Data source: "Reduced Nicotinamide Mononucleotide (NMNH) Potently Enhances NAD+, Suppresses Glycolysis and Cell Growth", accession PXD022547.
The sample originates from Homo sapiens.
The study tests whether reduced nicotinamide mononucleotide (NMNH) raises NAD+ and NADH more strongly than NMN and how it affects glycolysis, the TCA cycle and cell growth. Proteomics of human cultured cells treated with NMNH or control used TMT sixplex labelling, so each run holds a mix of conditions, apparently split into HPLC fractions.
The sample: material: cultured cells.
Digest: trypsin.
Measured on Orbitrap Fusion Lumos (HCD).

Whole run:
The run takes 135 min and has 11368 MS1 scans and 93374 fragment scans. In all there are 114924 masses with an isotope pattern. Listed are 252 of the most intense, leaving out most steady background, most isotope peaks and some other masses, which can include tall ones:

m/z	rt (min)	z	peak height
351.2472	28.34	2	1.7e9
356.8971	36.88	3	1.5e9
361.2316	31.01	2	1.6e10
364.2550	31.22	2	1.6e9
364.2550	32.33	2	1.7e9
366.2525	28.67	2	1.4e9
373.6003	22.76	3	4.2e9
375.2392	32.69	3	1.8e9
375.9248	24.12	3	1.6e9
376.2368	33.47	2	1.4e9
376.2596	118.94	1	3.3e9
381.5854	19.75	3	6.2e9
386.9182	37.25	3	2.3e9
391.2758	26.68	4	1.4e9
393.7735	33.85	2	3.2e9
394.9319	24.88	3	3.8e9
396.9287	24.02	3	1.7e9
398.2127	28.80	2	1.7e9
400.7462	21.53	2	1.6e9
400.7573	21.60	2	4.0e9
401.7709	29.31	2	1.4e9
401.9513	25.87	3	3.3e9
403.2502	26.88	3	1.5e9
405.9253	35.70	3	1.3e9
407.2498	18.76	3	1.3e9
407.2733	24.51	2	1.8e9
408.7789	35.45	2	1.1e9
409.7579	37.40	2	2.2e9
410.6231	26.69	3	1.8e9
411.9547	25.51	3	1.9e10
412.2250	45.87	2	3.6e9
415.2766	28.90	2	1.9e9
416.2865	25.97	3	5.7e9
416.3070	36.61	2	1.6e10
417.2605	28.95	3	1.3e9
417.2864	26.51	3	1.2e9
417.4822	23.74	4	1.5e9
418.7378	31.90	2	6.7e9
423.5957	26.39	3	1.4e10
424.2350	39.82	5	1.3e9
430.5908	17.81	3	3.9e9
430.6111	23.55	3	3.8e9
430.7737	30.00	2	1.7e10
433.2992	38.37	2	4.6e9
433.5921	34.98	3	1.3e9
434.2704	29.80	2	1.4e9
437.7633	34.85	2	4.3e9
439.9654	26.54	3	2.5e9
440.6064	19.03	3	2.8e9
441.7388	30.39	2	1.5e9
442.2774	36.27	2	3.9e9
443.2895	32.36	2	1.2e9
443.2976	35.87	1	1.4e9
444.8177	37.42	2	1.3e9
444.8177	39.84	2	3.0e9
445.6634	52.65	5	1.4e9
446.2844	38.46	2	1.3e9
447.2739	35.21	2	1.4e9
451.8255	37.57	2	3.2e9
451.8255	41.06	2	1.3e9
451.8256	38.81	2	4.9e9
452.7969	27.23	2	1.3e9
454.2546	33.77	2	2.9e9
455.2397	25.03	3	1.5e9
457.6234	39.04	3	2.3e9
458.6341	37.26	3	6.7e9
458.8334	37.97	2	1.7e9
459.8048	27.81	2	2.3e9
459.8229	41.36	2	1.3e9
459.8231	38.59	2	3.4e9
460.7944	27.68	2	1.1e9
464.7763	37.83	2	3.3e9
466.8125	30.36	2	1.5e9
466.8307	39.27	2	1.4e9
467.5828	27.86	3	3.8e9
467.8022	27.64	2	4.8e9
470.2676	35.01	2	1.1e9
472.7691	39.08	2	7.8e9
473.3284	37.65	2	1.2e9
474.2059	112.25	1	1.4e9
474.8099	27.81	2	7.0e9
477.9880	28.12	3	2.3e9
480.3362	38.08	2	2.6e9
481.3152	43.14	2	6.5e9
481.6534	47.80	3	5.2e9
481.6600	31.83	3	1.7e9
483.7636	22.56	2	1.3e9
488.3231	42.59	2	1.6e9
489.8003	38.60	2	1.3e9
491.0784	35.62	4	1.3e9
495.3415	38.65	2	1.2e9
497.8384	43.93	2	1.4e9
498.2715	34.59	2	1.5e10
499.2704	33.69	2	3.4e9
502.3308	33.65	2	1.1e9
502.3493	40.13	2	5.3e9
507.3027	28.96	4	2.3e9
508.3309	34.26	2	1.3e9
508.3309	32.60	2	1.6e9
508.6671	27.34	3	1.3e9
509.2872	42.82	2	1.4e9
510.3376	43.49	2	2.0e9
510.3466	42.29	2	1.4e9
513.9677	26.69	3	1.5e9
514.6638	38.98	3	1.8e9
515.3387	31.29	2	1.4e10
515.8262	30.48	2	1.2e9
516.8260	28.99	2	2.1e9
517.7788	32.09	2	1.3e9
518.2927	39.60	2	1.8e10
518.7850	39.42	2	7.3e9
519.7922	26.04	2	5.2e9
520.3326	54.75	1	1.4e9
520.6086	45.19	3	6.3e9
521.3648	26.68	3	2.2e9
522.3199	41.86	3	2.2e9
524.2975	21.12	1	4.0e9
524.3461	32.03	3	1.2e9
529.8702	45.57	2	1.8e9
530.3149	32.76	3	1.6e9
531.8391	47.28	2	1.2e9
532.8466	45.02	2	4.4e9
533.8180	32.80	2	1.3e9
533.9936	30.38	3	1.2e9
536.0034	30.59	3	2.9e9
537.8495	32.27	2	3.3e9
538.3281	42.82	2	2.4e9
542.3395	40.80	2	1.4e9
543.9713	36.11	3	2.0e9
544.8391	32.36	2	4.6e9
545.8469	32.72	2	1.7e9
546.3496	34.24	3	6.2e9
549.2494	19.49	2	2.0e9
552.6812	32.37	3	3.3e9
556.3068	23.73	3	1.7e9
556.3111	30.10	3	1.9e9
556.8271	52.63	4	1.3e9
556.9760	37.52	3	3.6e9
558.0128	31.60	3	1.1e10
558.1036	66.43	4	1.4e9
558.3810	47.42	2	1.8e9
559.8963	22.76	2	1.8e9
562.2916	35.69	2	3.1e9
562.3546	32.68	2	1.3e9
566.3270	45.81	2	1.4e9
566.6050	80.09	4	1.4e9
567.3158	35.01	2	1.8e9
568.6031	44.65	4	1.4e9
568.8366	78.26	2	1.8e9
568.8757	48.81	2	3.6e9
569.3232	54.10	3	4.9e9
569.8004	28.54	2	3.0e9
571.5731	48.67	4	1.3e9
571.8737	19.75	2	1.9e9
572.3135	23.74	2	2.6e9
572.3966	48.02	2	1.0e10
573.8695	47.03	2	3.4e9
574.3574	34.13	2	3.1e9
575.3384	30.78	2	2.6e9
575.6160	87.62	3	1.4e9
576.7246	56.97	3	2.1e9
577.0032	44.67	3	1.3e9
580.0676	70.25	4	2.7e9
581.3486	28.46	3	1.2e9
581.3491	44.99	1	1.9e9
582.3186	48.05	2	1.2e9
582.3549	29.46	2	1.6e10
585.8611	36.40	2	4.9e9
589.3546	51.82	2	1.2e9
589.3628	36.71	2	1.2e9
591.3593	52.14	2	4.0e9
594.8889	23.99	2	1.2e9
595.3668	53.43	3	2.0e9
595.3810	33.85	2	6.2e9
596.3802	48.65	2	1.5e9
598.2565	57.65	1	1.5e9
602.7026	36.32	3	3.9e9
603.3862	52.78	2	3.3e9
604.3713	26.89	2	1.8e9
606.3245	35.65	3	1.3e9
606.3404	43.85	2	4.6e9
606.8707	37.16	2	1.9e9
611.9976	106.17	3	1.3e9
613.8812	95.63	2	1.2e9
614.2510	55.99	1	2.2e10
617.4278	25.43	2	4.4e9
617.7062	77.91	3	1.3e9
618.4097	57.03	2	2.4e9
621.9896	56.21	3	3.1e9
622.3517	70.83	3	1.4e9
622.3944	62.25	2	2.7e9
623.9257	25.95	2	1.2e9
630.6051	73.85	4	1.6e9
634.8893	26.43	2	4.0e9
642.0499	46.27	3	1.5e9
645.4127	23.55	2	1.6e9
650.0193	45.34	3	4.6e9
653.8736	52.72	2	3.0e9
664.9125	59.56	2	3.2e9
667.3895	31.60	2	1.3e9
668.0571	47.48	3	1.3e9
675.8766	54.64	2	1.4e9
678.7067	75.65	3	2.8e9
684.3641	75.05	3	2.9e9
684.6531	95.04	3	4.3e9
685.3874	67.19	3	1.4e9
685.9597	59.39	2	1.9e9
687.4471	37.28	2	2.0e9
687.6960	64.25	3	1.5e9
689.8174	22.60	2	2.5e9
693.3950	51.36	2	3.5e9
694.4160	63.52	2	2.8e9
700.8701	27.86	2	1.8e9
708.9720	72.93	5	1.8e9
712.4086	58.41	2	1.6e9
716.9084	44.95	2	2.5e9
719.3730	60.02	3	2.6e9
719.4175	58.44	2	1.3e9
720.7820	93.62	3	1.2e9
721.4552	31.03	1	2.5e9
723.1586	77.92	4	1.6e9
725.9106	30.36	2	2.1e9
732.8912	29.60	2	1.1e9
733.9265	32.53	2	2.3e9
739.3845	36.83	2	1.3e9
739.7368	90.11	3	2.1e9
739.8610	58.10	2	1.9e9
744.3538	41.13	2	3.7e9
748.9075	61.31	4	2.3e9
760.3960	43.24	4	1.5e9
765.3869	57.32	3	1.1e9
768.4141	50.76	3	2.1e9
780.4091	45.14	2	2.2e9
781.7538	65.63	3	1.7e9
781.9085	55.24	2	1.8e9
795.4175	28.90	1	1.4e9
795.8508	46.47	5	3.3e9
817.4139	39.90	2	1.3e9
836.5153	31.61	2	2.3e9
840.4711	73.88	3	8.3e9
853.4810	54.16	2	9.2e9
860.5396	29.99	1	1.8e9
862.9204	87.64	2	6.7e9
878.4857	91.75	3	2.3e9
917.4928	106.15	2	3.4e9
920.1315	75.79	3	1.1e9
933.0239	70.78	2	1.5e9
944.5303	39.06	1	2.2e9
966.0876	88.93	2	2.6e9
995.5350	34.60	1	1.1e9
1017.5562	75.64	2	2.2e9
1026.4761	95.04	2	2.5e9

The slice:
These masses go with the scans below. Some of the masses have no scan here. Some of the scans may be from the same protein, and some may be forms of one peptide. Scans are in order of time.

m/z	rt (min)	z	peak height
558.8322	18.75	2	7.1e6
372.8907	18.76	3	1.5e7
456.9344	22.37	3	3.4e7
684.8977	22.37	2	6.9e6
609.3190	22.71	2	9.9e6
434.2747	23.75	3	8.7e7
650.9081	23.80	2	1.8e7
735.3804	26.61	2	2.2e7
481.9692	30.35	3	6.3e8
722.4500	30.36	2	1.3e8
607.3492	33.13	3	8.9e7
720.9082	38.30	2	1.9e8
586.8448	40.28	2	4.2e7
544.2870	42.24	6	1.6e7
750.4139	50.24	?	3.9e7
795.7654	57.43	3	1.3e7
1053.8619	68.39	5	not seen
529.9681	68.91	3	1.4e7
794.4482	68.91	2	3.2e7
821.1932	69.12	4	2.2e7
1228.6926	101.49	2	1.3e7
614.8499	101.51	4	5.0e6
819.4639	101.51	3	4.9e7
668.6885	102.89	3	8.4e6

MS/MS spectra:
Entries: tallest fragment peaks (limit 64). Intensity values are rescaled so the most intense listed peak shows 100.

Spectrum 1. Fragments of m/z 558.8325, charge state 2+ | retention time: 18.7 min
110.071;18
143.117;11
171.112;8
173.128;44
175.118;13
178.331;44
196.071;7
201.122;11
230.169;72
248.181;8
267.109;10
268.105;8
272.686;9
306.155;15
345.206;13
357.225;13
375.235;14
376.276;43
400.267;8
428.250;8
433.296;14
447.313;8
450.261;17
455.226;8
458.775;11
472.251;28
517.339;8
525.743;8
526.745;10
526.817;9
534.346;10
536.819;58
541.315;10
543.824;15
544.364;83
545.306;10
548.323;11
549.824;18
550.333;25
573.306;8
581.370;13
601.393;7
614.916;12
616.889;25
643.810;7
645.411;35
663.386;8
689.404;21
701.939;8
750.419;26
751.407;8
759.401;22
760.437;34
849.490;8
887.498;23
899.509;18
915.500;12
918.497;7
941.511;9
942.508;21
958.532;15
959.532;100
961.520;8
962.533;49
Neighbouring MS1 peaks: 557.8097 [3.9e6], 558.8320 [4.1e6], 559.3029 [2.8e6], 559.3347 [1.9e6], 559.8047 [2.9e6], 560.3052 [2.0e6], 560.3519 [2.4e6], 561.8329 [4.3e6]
What each peak is: y1 376.276, y2 447.313, y3 544.364, y4 645.411, y5 760.437, y6++ 458.775, b2 201.122, b3 357.225, b4 472.251, y6-NH3 899.509, y6-NH3++ 450.261, b4-NH3 455.226, a2 173.128, precursor-H2O++ 549.824, whole tag 230.169
Proposed sequence: SIRDTPAK[TMT6plex]
Estimated confidence: confident, 99%
Protein: Nucleophosmin (NPM1, P06748)

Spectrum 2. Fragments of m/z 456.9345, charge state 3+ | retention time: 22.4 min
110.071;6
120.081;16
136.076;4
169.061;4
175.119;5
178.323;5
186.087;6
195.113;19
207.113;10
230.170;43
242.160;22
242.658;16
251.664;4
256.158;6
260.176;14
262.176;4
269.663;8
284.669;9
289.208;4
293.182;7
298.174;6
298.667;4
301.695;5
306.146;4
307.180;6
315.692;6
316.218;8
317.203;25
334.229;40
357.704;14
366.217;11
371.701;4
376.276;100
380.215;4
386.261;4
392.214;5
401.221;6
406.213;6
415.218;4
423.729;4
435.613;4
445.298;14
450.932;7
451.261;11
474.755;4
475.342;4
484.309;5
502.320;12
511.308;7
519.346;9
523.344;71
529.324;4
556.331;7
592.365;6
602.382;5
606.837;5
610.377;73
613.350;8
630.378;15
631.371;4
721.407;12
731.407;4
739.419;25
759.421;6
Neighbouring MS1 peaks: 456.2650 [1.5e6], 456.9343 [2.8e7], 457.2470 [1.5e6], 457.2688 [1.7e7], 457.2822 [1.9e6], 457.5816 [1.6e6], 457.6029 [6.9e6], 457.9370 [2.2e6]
What each peak is: y1 376.276, y2 523.344, y2++ 262.176, y3 610.377, y4 739.419, b2 445.298, b3 502.320, b3++ 251.664, b4 630.378, b4++ 315.692, b5 759.421, b5++ 380.215, b6++ 423.729, y3-H2O 592.365, y4-H2O 721.407, b3-H2O 484.309, b3-H2O++ 242.658, b4-NH3 613.350, b4-NH3++ 307.180, b5-NH3++ 371.701, b6-NH3++ 415.218, a4 602.382, precursor-H2O+++ 450.932, precursor-NH3+++ 451.261, int. GQ 186.087, imm(F) 120.081, whole tag 230.170
Proposed sequence: SK[TMT6plex]GQESFK[TMT6plex]
Estimated confidence: confident, 99%
Protein: Nucleophosmin (NPM1, P06748)

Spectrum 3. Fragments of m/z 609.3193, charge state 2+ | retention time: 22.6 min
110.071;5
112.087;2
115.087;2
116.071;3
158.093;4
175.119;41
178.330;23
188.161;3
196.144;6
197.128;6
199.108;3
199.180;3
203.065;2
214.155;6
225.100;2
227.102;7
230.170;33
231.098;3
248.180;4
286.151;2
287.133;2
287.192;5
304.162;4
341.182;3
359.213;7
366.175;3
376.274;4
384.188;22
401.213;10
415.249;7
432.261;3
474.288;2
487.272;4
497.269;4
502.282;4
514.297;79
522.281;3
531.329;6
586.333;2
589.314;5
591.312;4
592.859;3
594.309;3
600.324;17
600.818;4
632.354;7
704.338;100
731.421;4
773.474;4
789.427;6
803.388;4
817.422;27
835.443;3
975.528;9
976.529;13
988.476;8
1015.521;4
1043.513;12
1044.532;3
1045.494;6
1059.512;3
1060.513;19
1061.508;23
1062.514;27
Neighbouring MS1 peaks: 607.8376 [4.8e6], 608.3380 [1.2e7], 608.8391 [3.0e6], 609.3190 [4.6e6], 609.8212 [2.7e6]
What each peak is: y1 175.119, y2 304.162, y3 401.213, y4 514.297, y7 803.388, b1 287.192, b2 415.249, b3 502.282, b4 589.314, b5 704.338, b6 817.422, b8 1043.513, y1-NH3 158.093, y2-H2O 286.151, y2-NH3 287.133, y3-NH3 384.188, y4-NH3 497.269, a3 474.288, a6 789.427, a8 1015.521, int. PE-CO 199.108, int. SD 203.065, int. PE 227.102, imm(R-NH3) 112.087, whole tag 230.170
Proposed sequence: [TMT6plex]-GQSSDLPER
Estimated confidence: confident, 99%
Protein: Actin-related protein 8 (ACTR8, Q9H981)

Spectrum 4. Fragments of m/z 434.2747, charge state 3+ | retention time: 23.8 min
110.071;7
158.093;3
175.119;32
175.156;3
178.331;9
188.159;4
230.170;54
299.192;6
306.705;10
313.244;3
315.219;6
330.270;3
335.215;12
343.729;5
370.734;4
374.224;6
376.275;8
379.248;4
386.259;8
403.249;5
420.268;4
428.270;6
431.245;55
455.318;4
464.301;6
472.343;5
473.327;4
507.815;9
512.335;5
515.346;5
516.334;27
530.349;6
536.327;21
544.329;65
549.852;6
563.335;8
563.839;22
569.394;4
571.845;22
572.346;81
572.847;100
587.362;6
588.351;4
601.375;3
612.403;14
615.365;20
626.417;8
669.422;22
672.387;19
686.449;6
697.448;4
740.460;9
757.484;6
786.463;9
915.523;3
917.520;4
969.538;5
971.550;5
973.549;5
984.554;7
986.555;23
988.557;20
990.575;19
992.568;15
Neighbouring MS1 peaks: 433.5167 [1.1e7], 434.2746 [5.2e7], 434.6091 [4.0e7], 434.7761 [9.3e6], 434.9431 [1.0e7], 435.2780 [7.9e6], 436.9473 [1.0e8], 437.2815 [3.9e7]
What each peak is: y1 175.119, y3++ 315.219, y4 686.449, y4++ 343.729, y5 757.484, y5++ 379.248, y7++ 464.301, y8++ 507.815, b2 374.224, b3 431.245, b4 544.329, b5 615.365, b6 672.387, y1-NH3 158.093, y2-NH3 515.346, y3-NH3 612.403, y3-NH3++ 306.705, y4-NH3 669.422, y4-NH3++ 335.215, y5-NH3 740.460, y5-NH3++ 370.734, a3 403.249, a4 516.334, precursor-H2O+++ 428.270, whole tag 230.170
Proposed sequence: [TMT6plex]-GSGLAGPK[TMT6plex]R
Estimated confidence: confident, 99%
Protein: Actin-binding protein WASF2 (WASF2, Q9Y6W5)

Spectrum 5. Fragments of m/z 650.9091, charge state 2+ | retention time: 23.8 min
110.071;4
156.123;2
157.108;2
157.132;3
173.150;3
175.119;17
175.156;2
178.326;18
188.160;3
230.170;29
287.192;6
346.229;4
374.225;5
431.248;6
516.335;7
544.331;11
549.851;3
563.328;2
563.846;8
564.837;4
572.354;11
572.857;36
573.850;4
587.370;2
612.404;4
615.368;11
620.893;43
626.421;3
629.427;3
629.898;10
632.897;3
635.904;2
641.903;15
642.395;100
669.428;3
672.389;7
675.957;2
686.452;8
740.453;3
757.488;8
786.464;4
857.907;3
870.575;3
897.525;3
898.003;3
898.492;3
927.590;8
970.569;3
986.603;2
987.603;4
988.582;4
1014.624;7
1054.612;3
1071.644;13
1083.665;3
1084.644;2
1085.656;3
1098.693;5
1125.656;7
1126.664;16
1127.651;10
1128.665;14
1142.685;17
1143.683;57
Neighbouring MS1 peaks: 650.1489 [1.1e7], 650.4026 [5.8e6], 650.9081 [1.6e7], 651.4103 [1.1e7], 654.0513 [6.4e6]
Same neutral mass as scan 4, at another charge and at about the same time. Shared peaks include that scan's b2, b3, b4, b5, b6, y1, y4 and y5.
What each peak is: y1 175.119, y3 629.427, y4 686.452, y5 757.488, y6 870.575, y7 927.590, y8 1014.624, b1 287.192, b2 374.225, b3 431.248, b4 544.331, b5 615.368, b6 672.389, b8++ 563.846, y1-H2O 157.108, y3-NH3 612.404, y4-NH3 669.428, y5-NH3 740.453, a2 346.229, a4 516.335, a5 587.370, precursor-H2O++ 641.903, precursor-NH3++ 642.395, whole tag 230.170
Proposed sequence: [TMT6plex]-GSGLAGPK[TMT6plex]R
Estimated confidence: confident, 99%
Protein: Actin-binding protein WASF2 (WASF2, Q9Y6W5)

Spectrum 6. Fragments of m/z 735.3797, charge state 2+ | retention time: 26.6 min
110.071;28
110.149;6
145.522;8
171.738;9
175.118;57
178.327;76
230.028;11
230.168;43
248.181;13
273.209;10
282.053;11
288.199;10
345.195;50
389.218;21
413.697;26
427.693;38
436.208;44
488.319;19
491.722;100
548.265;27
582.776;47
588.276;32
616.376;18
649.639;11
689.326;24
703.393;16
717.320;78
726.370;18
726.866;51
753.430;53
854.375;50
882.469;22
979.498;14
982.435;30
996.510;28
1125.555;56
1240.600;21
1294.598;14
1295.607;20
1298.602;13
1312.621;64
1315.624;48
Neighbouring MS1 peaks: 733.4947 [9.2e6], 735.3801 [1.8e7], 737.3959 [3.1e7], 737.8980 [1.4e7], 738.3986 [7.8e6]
What each peak is: y1 175.118, y2 288.199, y4 488.319, y5 616.376, y6 753.430, y7 882.469, y8 996.510, y9 1125.555, b1 345.195, b3 588.276, b4 717.320, b5 854.375, b5++ 427.693, b6 982.435, b6++ 491.722, b7++ 548.265, y8-NH3 979.498, b8-H2O++ 582.776, a4 689.326, precursor-H2O++ 726.370, precursor-NH3++ 726.866, imm(H) 110.071, whole tag 230.168
Proposed sequence: [TMT6plex]-DENEHQLSLR
Estimated confidence: confident, 99%
Protein: Nucleophosmin (NPM1, P06748)

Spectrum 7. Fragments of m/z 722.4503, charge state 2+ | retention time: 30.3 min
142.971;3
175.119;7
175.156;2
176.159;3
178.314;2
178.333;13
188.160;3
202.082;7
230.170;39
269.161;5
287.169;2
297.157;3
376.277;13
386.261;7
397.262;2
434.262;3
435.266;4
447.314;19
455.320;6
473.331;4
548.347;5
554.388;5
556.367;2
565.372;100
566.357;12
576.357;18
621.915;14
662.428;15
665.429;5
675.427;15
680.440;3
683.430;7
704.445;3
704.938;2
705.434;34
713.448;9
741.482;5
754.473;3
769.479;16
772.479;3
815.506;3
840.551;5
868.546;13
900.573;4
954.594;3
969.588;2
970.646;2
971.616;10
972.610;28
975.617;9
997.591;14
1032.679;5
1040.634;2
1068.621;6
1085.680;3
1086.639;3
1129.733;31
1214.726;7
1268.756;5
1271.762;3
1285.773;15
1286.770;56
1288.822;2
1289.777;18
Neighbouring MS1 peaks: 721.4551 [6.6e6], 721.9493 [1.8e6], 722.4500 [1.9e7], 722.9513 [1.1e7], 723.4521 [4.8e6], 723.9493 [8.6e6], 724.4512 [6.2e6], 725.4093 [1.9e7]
What each peak is: y1 376.277, y2 447.314, y3 576.357, y4 675.427, y5 1032.679, y6 1129.733, y6++ 565.372, y7++ 621.915, y8++ 665.429, b3 202.082, b6 769.479, b7 868.546, b8 997.591, b9 1068.621, y6-H2O++ 556.367, b4-H2O 297.157, a6 741.482, a7 840.551, a9 1040.634, precursor-H2O++ 713.448, int. PK[TMT6plex] 455.320, int. PK[TMT6plex]V 554.388, int. PK[TMT6plex]VE 683.430, int. PK[TMT6plex]VEA 754.473, whole tag 230.170
Proposed sequence: GGSLPK[TMT6plex]VEAK[TMT6plex]
Estimated confidence: confident, 99%
Protein: Nucleophosmin (NPM1, P06748)

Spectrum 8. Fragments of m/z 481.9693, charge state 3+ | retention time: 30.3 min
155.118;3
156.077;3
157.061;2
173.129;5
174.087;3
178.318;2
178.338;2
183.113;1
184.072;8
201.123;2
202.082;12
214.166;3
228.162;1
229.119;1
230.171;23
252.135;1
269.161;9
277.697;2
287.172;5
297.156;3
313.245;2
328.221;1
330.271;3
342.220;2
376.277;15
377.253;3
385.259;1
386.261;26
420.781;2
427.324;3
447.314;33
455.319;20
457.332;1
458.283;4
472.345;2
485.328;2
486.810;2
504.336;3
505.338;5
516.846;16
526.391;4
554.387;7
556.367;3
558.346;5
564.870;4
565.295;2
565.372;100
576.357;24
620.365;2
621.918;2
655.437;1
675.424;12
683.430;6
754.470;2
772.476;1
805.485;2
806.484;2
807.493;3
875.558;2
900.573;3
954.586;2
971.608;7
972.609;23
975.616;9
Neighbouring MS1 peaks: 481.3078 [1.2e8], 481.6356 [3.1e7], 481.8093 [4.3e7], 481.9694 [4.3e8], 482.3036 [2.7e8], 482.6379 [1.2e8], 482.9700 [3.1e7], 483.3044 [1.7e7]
Same neutral mass as scan 7, in a different charge state and at about the same time. Recurring here: scan 7's b3, y1, y2, y3, y4, y6++ and y7++.
What each peak is: y1 376.277, y2 447.314, y3 576.357, y4 675.424, y5++ 516.846, y6++ 565.372, y7++ 621.918, b3 202.082, y3-H2O 558.346, y6-H2O++ 556.367, b3-H2O 184.072, b4-H2O 297.156, a3 174.087, int. SL-CO 173.129, int. SL-H2O 183.113, int. SL 201.123, int. VE 229.119, int. PK[TMT6plex]-CO 427.324, int. PK[TMT6plex] 455.319, int. K[TMT6plex]V 457.332, int. PK[TMT6plex]V 554.387, int. SLPK[TMT6plex] 655.437, int. PK[TMT6plex]VE 683.430, int. PK[TMT6plex]VEA 754.470, whole tag 230.171
Proposed sequence: GGSLPK[TMT6plex]VEAK[TMT6plex]
Estimated confidence: confident, 99%
Protein: Nucleophosmin (NPM1, P06748)

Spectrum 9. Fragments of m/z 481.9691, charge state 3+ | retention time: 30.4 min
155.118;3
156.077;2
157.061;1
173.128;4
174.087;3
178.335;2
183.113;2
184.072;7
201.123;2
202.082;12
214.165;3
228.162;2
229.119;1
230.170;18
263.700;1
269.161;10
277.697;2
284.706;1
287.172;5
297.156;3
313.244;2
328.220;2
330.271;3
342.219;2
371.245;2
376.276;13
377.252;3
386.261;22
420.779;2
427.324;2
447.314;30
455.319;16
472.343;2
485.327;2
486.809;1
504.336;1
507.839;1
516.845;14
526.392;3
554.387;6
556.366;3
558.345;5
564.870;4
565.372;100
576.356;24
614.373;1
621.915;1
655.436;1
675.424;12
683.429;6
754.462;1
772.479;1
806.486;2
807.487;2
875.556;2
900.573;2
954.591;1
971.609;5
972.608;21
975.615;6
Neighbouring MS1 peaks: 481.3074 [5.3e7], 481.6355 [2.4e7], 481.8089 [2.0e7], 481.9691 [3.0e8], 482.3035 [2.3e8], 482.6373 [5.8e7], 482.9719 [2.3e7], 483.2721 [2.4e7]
Same neutral mass as scan 7, at another charge and at about the same time. The peaks in common include scan 7's b3, y1, y2, y3, y4, y6++ and y7++.
What each peak is: y1 376.276, y2 447.314, y3 576.356, y4 675.424, y5++ 516.845, y6++ 565.372, y7++ 621.915, b3 202.082, y3-H2O 558.345, y5-H2O++ 507.839, y6-H2O++ 556.366, b3-H2O 184.072, b4-H2O 297.156, a3 174.087, int. SL-CO 173.128, int. SL-H2O 183.113, int. SL 201.123, int. VE 229.119, int. PK[TMT6plex]-CO 427.324, int. PK[TMT6plex] 455.319, int. PK[TMT6plex]V 554.387, int. SLPK[TMT6plex] 655.436, int. PK[TMT6plex]VE 683.429, int. PK[TMT6plex]VEA 754.462, whole tag 230.170
Proposed sequence: GGSLPK[TMT6plex]VEAK[TMT6plex]
Estimated confidence: confident, 99%
Protein: Nucleophosmin (NPM1, P06748)

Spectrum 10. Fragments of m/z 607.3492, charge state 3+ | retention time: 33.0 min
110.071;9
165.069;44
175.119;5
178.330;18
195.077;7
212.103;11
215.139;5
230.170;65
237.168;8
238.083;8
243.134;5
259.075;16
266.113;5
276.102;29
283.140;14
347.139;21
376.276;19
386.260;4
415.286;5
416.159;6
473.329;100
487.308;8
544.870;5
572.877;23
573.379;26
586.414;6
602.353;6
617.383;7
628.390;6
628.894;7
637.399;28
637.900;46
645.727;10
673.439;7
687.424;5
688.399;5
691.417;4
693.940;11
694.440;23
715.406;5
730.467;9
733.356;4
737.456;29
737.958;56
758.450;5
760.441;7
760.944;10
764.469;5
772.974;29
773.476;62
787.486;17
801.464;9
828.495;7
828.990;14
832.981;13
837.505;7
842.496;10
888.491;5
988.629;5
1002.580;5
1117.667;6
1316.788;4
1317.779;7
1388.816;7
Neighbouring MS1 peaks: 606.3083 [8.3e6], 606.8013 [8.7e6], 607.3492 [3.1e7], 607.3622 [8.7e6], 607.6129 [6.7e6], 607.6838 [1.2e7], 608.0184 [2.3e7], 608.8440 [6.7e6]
What each peak is: y1 376.276, y2 473.329, y2++ 237.168, y3 586.414, y4 673.439, y5 730.467, y6 787.486, y7++ 572.877, y8++ 637.399, y9++ 693.940, y10++ 737.456, y11++ 772.974, b2 276.102, b3 347.139, y8-H2O++ 628.390, y11-NH3++ 764.469, y12-NH3++ 828.495, b2-CH4SO 212.103, b2-NH3 259.075, b3-CH4SO 283.140, b4-H2O 416.159, int. SIEK[TMT6plex] 687.424, whole tag 230.170, y7++ 13C 573.379, y8-H2O++ 13C 628.894
Proposed sequence: M[Oxidation]QASIEK[TMT6plex]GGSLPK[TMT6plex]
Estimated confidence: confident, 99%
Protein: Nucleophosmin (NPM1, P06748)

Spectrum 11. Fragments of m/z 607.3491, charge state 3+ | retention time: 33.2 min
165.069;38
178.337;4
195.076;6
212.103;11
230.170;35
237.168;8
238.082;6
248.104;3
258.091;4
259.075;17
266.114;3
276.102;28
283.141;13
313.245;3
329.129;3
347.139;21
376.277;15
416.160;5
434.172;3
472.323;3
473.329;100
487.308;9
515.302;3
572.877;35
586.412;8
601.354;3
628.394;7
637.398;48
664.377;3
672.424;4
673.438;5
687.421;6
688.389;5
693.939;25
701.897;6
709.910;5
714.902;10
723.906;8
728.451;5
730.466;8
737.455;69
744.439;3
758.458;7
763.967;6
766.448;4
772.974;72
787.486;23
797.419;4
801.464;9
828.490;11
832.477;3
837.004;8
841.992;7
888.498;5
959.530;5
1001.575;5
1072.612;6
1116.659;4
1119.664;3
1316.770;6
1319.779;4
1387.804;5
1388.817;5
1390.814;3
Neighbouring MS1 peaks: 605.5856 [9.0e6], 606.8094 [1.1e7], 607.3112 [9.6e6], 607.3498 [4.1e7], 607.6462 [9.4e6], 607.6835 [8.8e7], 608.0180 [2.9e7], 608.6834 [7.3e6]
The same precursor as scan 10 and at about the same time. The peaks in common include that scan's y4, y5, y6, y7++, y8++, y9++, y10++ and y11++.
What each peak is: y1 376.277, y2 473.329, y2++ 237.168, y3 586.412, y4 673.438, y5 730.466, y6 787.486, y7++ 572.877, y8++ 637.398, y9++ 693.939, y10++ 737.455, y11++ 772.974, y12++ 837.004, b2 276.102, b3 347.139, b4 434.172, y8-H2O++ 628.394, y10-H2O++ 728.451, y11-H2O++ 763.967, y12-NH3++ 828.490, b2-CH4SO 212.103, b2-H2O 258.091, b2-NH3 259.075, b3-CH4SO 283.141, b3-H2O 329.129, b4-H2O 416.160, a2 248.104, int. EK[TMT6plex] 487.308, int. EK[TMT6plex]GG 601.354, int. SIEK[TMT6plex] 687.421, whole tag 230.170
Proposed sequence: M[Oxidation]QASIEK[TMT6plex]GGSLPK[TMT6plex]
Estimated confidence: confident, 99%
Protein: Nucleophosmin (NPM1, P06748)

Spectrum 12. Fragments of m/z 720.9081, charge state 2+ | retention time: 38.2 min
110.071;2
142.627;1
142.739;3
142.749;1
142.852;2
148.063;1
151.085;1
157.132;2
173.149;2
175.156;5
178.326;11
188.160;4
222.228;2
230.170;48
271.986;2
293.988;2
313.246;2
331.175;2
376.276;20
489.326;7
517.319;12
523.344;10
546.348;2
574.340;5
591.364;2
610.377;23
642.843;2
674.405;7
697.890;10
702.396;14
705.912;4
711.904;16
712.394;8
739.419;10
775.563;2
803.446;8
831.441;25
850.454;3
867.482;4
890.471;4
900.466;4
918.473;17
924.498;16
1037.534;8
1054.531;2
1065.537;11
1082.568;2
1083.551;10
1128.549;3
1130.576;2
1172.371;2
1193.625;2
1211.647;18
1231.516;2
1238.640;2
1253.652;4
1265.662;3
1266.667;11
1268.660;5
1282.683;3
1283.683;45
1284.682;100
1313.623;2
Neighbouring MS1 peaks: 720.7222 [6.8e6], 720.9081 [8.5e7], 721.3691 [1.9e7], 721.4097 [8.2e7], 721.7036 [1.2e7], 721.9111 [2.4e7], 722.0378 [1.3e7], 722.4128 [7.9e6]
Compared with scan 2, the neutral mass is about 72.02 Da heavier. The peaks in common include that scan's y1, y2, y3 and y4. Shifted by that mass: that scan's b2 to 517.319, b3 to 574.340, b4 to 702.396, b5 to 831.441.
What each peak is: y1 376.276, y2 523.344, y3 610.377, y4 739.419, y5 867.482, y6 924.498, b2 517.319, b3 574.340, b4 702.396, b5 831.441, b6 918.473, b7 1065.537, y5-NH3 850.454, b6-H2O 900.466, a2 489.326, a3 546.348, a4 674.405, a5 803.446, precursor-H2O++ 711.904, precursor-NH3++ 712.394, whole tag 230.170
Proposed sequence: [TMT6plex]-SK[Lactyl]GQESFK[TMT6plex]
Estimated confidence: leaning, 75%
Protein: Nucleophosmin (NPM1, P06748), if the peptide is right

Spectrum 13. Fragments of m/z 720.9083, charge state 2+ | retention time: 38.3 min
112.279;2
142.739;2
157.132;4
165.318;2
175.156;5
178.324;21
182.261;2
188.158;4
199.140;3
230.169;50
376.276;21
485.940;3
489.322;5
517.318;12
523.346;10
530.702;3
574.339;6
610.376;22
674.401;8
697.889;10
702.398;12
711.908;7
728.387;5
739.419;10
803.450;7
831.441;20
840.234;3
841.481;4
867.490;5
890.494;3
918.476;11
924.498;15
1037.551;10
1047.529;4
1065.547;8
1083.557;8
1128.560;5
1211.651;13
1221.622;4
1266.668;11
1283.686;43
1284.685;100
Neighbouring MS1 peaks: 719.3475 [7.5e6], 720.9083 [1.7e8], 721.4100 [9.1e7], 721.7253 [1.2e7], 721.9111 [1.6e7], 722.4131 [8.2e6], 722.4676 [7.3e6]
Relative to scan 2, this peptide measures about 72.02 Da heavier. Recurring here: that scan's y1, y2, y3 and y4. Shifted by that mass: that scan's b2 to 517.318, b3 to 574.339, b4 to 702.398, b5 to 831.441.
What each peak is: y1 376.276, y2 523.346, y3 610.376, y4 739.419, y6 924.498, b2 517.318, b3 574.339, b4 702.398, b5 831.441, b6 918.476, b7 1065.547, b7-H2O 1047.529, a2 489.322, a4 674.401, a5 803.450, a7 1037.551, precursor-H2O++ 711.908, whole tag 230.169
Proposed sequence: [TMT6plex]-SK[Lactyl]GQESFK[TMT6plex]
Estimated confidence: leaning, 75%
Protein: Nucleophosmin (NPM1, P06748), if the peptide is right

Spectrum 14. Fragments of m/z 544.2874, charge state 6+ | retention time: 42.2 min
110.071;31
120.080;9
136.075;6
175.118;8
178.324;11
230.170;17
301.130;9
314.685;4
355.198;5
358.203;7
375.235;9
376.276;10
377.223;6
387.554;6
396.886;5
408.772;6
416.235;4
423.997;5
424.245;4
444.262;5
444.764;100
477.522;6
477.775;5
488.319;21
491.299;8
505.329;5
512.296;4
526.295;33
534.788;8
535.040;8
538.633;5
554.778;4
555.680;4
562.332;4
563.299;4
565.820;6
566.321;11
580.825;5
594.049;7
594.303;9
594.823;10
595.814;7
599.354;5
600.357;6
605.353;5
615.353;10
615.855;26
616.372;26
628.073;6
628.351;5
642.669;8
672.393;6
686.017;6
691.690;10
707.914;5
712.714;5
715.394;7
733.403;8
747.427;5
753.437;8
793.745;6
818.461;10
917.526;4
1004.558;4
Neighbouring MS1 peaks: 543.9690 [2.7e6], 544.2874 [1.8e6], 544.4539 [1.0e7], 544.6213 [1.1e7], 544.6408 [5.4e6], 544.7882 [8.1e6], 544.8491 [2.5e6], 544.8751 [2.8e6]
Against scan 6, this peptide measures about 1790.94 Da heavier. The peaks in common include that scan's y1, y4, y5 and y6.
What each peak is: y1 175.118, y3 375.235, y4 488.319, y5 616.372, y6 753.437, y6++ 377.223, y14+++ 642.669, y15+++ 691.690, b2 416.235, b4++ 444.764, b5++ 526.295, b6++ 594.823, b6+++ 396.886, b12+++ 712.714, b14+++ 793.745, y5-NH3 599.354, y9-NH3++ 554.778, int. YH 301.130, imm(H) 110.071, imm(F) 120.080, imm(Y) 136.075, whole tag 230.170
Proposed sequence: [TMT6plex]-ADK[TMT6plex]DYHFK[TMT6plex]VDNDENEHQLSLR
Estimated confidence: confident, 99%
Protein: Nucleophosmin (NPM1, P06748)

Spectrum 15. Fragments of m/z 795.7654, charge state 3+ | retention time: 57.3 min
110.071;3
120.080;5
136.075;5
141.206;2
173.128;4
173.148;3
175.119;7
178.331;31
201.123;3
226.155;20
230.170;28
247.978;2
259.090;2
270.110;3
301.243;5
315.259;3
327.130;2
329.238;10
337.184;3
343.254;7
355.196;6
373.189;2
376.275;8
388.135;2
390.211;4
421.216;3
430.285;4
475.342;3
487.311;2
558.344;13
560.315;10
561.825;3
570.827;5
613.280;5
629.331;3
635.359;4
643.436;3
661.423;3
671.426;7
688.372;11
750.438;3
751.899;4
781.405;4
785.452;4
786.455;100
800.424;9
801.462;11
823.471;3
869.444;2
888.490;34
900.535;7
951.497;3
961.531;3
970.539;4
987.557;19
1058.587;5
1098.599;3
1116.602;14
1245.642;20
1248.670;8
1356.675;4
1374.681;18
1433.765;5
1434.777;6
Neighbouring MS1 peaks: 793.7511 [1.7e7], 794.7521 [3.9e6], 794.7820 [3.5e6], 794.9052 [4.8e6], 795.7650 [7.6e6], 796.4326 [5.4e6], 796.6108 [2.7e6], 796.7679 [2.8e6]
What each peak is: y1 175.119, y3 390.211, y5 560.315, y6 688.372, y7 801.462, y8 888.490, y9 987.557, y10 1116.602, y11 1245.642, y12 1374.681, b2 201.123, b8++ 570.827, y9-NH3 970.539, y10-H2O 1098.599, y12-H2O 1356.675, b8-H2O++ 561.825, a2 173.128, int. EEE 388.135, whole tag 230.170
Proposed sequence: VTQLDPK[TMT6plex]EEEVSLQGINTR
Estimated confidence: confident, 99%
Protein: Actin-binding protein WASF2 (WASF2, Q9Y6W5)

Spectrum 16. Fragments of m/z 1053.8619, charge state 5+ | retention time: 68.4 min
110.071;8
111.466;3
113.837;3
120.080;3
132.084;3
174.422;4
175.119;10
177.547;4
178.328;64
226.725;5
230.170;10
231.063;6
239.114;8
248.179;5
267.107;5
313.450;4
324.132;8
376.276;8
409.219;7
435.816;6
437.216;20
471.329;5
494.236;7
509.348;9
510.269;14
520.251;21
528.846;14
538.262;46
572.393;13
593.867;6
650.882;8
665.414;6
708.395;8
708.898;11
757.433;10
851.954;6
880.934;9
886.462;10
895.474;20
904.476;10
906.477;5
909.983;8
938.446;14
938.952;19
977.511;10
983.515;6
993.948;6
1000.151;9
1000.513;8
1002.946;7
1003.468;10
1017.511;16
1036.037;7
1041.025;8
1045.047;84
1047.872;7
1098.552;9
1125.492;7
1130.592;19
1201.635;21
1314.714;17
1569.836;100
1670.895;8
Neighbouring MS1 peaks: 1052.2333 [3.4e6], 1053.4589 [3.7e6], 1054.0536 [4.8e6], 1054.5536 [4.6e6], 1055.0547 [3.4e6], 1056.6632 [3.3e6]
What each peak is: y1 376.276, y3 572.393, y8++ 665.414, y11++ 851.954, b4++ 435.816, b5++ 471.329, b6++ 528.846, b8++ 650.882, b9++ 708.395, b12++ 880.934, b13++ 938.446, b14-H2O++ 993.948, imm(F) 120.080, whole tag 230.170, b9++ 13C 708.898, b13++ 13C 938.952
Proposed sequence: [TMT6plex]-VK[TMT6plex]LAADEDDDDDDEEDDDEDDDDDDFDDEEAEEK[TMT6plex]APVK[TMT6plex] via the M+3 peak
Estimated confidence: fairly confident, 90%
Protein: Nucleophosmin (NPM1, P06748)

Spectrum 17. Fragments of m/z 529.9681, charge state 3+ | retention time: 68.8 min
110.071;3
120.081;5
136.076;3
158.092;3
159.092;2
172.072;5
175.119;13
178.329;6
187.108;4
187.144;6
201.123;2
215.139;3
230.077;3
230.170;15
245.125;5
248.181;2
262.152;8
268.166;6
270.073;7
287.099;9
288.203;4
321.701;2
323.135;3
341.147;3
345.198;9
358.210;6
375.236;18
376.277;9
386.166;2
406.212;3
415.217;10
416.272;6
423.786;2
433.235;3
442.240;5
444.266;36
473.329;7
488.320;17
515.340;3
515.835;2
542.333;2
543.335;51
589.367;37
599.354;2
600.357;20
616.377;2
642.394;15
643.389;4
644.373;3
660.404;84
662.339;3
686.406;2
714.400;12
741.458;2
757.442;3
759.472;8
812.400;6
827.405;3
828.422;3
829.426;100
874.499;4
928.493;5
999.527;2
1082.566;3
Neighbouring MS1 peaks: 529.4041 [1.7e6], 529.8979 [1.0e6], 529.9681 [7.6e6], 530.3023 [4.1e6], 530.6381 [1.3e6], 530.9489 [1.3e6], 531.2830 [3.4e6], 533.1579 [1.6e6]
What each peak is: y1 175.119, y2 262.152, y3 375.236, y4 488.320, y5 589.367, y6 660.404, y7 759.472, y8 874.499, b1 345.198, b2 444.266, b3 543.335, b4 600.357, b5 714.400, b6 829.426, b7 928.493, b8 999.527, y1-NH3 158.092, y2-NH3 245.125, y3-NH3 358.210, y6-H2O 642.394, y6-H2O++ 321.701, y7-H2O 741.458, b6-NH3 812.400, b9-H2O 1082.566, a2 416.272, a3 515.340, a5 686.406, int. GN 172.072, int. TI-CO 187.144, int. LS 201.123, int. TI 215.139, int. ND 230.077, int. GND 287.099, int. VGND 386.166, whole tag 230.170
Proposed sequence: [TMT6plex]-DVVGNDVATILSR
Estimated confidence: confident, 99%
Protein: Actin-binding protein WASF2 (WASF2, Q9Y6W5)

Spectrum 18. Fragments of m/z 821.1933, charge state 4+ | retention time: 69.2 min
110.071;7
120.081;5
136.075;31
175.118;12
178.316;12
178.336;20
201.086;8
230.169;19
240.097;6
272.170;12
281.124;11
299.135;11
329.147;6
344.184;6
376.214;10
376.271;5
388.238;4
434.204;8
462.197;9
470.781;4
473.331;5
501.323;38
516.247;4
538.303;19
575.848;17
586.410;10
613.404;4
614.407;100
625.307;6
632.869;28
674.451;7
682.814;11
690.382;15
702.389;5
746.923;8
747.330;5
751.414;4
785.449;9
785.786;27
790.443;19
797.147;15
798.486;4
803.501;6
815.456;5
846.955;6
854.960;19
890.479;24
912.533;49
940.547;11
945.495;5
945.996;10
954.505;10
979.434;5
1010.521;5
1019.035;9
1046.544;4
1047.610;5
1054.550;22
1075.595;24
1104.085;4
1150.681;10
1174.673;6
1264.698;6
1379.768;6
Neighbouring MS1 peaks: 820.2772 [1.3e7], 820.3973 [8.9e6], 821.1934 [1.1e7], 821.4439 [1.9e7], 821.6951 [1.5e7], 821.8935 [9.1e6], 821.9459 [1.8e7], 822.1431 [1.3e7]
What each peak is: y1 175.118, y4 674.451, y5 803.501, y6 940.547, y6++ 470.781, y8 1150.681, y8++ 575.848, y9++ 632.869, y10 1379.768, y10++ 690.382, y11++ 746.923, y12++ 790.443, y13++ 854.960, y14++ 890.479, y15++ 954.505, y16++ 1019.035, y17++ 1054.550, y18++ 1104.085, b2 388.238, b3 501.323, b4 614.407, b6 798.486, b7 912.533, b8 1075.595, b9 1174.673, y15-H2O++ 945.495, y15-NH3++ 945.996, y16-NH3++ 1010.521, a3 473.331, a4 586.410, int. AE 201.086, int. PSN-H2O 281.124, int. PSN 299.135, int. AEQ 329.147, int. PSNY 462.197, imm(H) 110.071, imm(Y) 136.075, whole tag 230.169
Proposed sequence: [TMT6plex]-TGLIPSNYVAEQAESIDNPLHEAAK[TMT6plex]R
Estimated confidence: confident, 99%
Protein: Osteoclast-stimulating factor 1 (OSTF1, Q92882)

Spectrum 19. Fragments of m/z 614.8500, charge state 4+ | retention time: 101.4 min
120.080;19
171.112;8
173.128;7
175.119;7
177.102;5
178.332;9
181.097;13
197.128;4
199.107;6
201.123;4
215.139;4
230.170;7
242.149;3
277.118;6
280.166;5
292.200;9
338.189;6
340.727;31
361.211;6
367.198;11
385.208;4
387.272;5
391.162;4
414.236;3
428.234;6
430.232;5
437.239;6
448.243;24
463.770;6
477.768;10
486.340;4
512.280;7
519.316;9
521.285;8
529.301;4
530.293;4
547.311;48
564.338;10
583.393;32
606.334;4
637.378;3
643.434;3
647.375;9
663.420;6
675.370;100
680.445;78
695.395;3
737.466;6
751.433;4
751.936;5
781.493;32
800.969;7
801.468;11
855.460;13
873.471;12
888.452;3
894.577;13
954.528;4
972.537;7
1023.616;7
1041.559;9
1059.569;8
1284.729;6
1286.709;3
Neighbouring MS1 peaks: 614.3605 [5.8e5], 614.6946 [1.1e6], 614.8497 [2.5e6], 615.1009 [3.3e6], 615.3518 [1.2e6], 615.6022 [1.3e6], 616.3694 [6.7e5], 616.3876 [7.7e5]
What each peak is: y1 175.119, y3 387.272, y4 486.340, y5 583.393, y5++ 292.200, y6 680.445, y6++ 340.727, y7 781.493, y8 894.577, y9 1023.616, y12 1284.729, b1 361.211, b2 448.243, b3 547.311, b4 675.370, b6 873.471, b7 972.537, b8 1059.569, b11 1286.709, y6-NH3 663.420, b2-H2O 430.232, b3-H2O 529.301, b6-H2O 855.460, b7-H2O 954.528, b8-H2O 1041.559, a3 519.316, a4 647.375, int. LG 171.112, int. TV-CO 173.128, int. PT-H2O 181.097, int. PV 197.128, int. PT 199.107, int. TV 201.123, int. IT 215.139, int. FE 277.118, int. PTVS 385.208, int. GGFE 391.162, imm(F) 120.080, whole tag 230.170
Proposed sequence: [TMT6plex]-MSVQPTVSLGGFEITPPVVLR
Estimated confidence: confident, 99%
Protein: Nucleophosmin (NPM1, P06748)

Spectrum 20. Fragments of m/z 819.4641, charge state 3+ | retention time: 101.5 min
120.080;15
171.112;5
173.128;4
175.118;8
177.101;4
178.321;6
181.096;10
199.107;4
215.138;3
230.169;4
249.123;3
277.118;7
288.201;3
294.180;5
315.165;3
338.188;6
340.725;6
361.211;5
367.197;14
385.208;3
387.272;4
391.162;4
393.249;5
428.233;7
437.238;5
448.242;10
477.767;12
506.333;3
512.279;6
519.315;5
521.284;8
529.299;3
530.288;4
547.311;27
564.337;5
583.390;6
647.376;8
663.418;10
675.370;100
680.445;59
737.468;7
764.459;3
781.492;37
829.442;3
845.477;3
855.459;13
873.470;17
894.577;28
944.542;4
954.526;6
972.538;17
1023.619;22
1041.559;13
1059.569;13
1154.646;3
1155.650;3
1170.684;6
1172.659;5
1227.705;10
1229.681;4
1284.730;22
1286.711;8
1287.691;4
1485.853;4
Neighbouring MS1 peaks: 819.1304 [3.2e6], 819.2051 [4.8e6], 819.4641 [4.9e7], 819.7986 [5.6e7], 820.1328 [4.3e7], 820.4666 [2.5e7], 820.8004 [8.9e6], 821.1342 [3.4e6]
The same neutral mass as scan 19, at another charge and at about the same time. Shared peaks include that scan's y3, y5, y6, y6++, y7, y8, y9 and y12.
What each peak is: y1 175.118, y2 288.201, y3 387.272, y5 583.390, y6 680.445, y6++ 340.725, y7 781.492, y8 894.577, y9 1023.619, y10 1170.684, y11 1227.705, y12 1284.730, b1 361.211, b2 448.242, b3 547.311, b4 675.370, b6 873.470, b7 972.538, b8 1059.569, b9 1172.659, b10 1229.681, y6-NH3 663.418, y7-NH3 764.459, b3-H2O 529.299, b6-H2O 855.459, b7-H2O 954.526, b8-H2O 1041.559, b9-H2O 1154.646, a3 519.315, a4 647.376, a6 845.477, a7 944.542, int. LG 171.112, int. PT-H2O 181.096, int. PT 199.107, int. IT 215.138, int. FE-CO 249.123, int. FE 277.118, int. PPV 294.180, int. SVQ 315.165, int. PTVS 385.208, int. GGFE 391.162, int. PPVV 393.249, int. PPVVL 506.333, imm(F) 120.080, whole tag 230.169, b9-H2O 13C 1155.650
Proposed sequence: [TMT6plex]-MSVQPTVSLGGFEITPPVVLR
Estimated confidence: confident, 99%
Protein: Nucleophosmin (NPM1, P06748)

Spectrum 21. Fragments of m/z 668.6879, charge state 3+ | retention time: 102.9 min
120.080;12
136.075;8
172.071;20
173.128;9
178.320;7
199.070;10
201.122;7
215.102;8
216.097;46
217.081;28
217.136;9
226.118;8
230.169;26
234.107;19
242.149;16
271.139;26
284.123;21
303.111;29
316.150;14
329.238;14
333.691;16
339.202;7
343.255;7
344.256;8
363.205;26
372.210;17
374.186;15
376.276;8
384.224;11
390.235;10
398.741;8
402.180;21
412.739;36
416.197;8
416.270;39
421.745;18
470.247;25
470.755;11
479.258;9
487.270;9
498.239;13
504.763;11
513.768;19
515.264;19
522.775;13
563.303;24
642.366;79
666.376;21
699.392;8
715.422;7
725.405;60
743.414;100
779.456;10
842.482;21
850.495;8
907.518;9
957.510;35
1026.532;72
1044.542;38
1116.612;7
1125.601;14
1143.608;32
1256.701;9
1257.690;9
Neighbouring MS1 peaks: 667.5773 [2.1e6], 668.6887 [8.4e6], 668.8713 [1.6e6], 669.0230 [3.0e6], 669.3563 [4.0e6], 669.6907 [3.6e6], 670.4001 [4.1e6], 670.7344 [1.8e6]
What each peak is: none
Proposed sequence: unassigned

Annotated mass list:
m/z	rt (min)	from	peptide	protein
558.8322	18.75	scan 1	SIRDTPAK[TMT6plex]	NPM1
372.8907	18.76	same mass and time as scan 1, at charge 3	SIRDTPAK[TMT6plex]	NPM1
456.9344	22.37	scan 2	SK[TMT6plex]GQESFK[TMT6plex]	NPM1
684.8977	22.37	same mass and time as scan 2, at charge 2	SK[TMT6plex]GQESFK[TMT6plex]	NPM1
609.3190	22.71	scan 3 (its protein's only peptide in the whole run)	[TMT6plex]-GQSSDLPER	ACTR8 (rests on one peptide)
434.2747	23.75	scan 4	[TMT6plex]-GSGLAGPK[TMT6plex]R	WASF2
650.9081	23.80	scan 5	[TMT6plex]-GSGLAGPK[TMT6plex]R	WASF2
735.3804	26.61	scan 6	[TMT6plex]-DENEHQLSLR	NPM1
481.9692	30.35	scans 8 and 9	GGSLPK[TMT6plex]VEAK[TMT6plex]	NPM1
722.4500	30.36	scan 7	GGSLPK[TMT6plex]VEAK[TMT6plex]	NPM1
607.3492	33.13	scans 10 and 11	M[Oxidation]QASIEK[TMT6plex]GGSLPK[TMT6plex]	NPM1
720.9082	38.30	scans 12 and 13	[TMT6plex]-SK[Lactyl]GQESFK[TMT6plex] (uncertain)	NPM1, if the peptide is right
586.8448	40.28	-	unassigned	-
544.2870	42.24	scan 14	[TMT6plex]-ADK[TMT6plex]DYHFK[TMT6plex]VDNDENEHQLSLR	NPM1
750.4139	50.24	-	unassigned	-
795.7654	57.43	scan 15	VTQLDPK[TMT6plex]EEEVSLQGINTR	WASF2
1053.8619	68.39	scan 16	[TMT6plex]-VK[TMT6plex]LAADEDDDDDDEEDDDEDDDDDDFDDEEAEEK[TMT6plex]APVK[TMT6plex] via the M+3 peak	NPM1
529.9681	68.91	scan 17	[TMT6plex]-DVVGNDVATILSR	WASF2
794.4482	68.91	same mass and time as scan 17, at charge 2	[TMT6plex]-DVVGNDVATILSR	WASF2
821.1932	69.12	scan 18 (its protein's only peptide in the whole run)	[TMT6plex]-TGLIPSNYVAEQAESIDNPLHEAAK[TMT6plex]R	OSTF1 (rests on one peptide)
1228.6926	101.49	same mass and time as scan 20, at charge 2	[TMT6plex]-MSVQPTVSLGGFEITPPVVLR	NPM1
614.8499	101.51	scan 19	[TMT6plex]-MSVQPTVSLGGFEITPPVVLR	NPM1
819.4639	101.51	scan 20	[TMT6plex]-MSVQPTVSLGGFEITPPVVLR	NPM1
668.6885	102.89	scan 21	unassigned	-

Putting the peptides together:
- Scans 1, 2, 6, 7, 8, 9, 10, 11, 14, 16, 19 and 20: 8 peptides of Nucleophosmin (NPM1, P06748). These scans cover residues 25-45, 81-101, 156-193, 195-202, 222-229 and 251-267 of its 294 residues. Scans 12 and 13 may belong here too.
- Scans 4, 5, 15 and 17: 3 peptides of Actin-binding protein WASF2 (WASF2, Q9Y6W5). These scans cover residues 79-97, 283-291 and 463-475 of its 498 residues.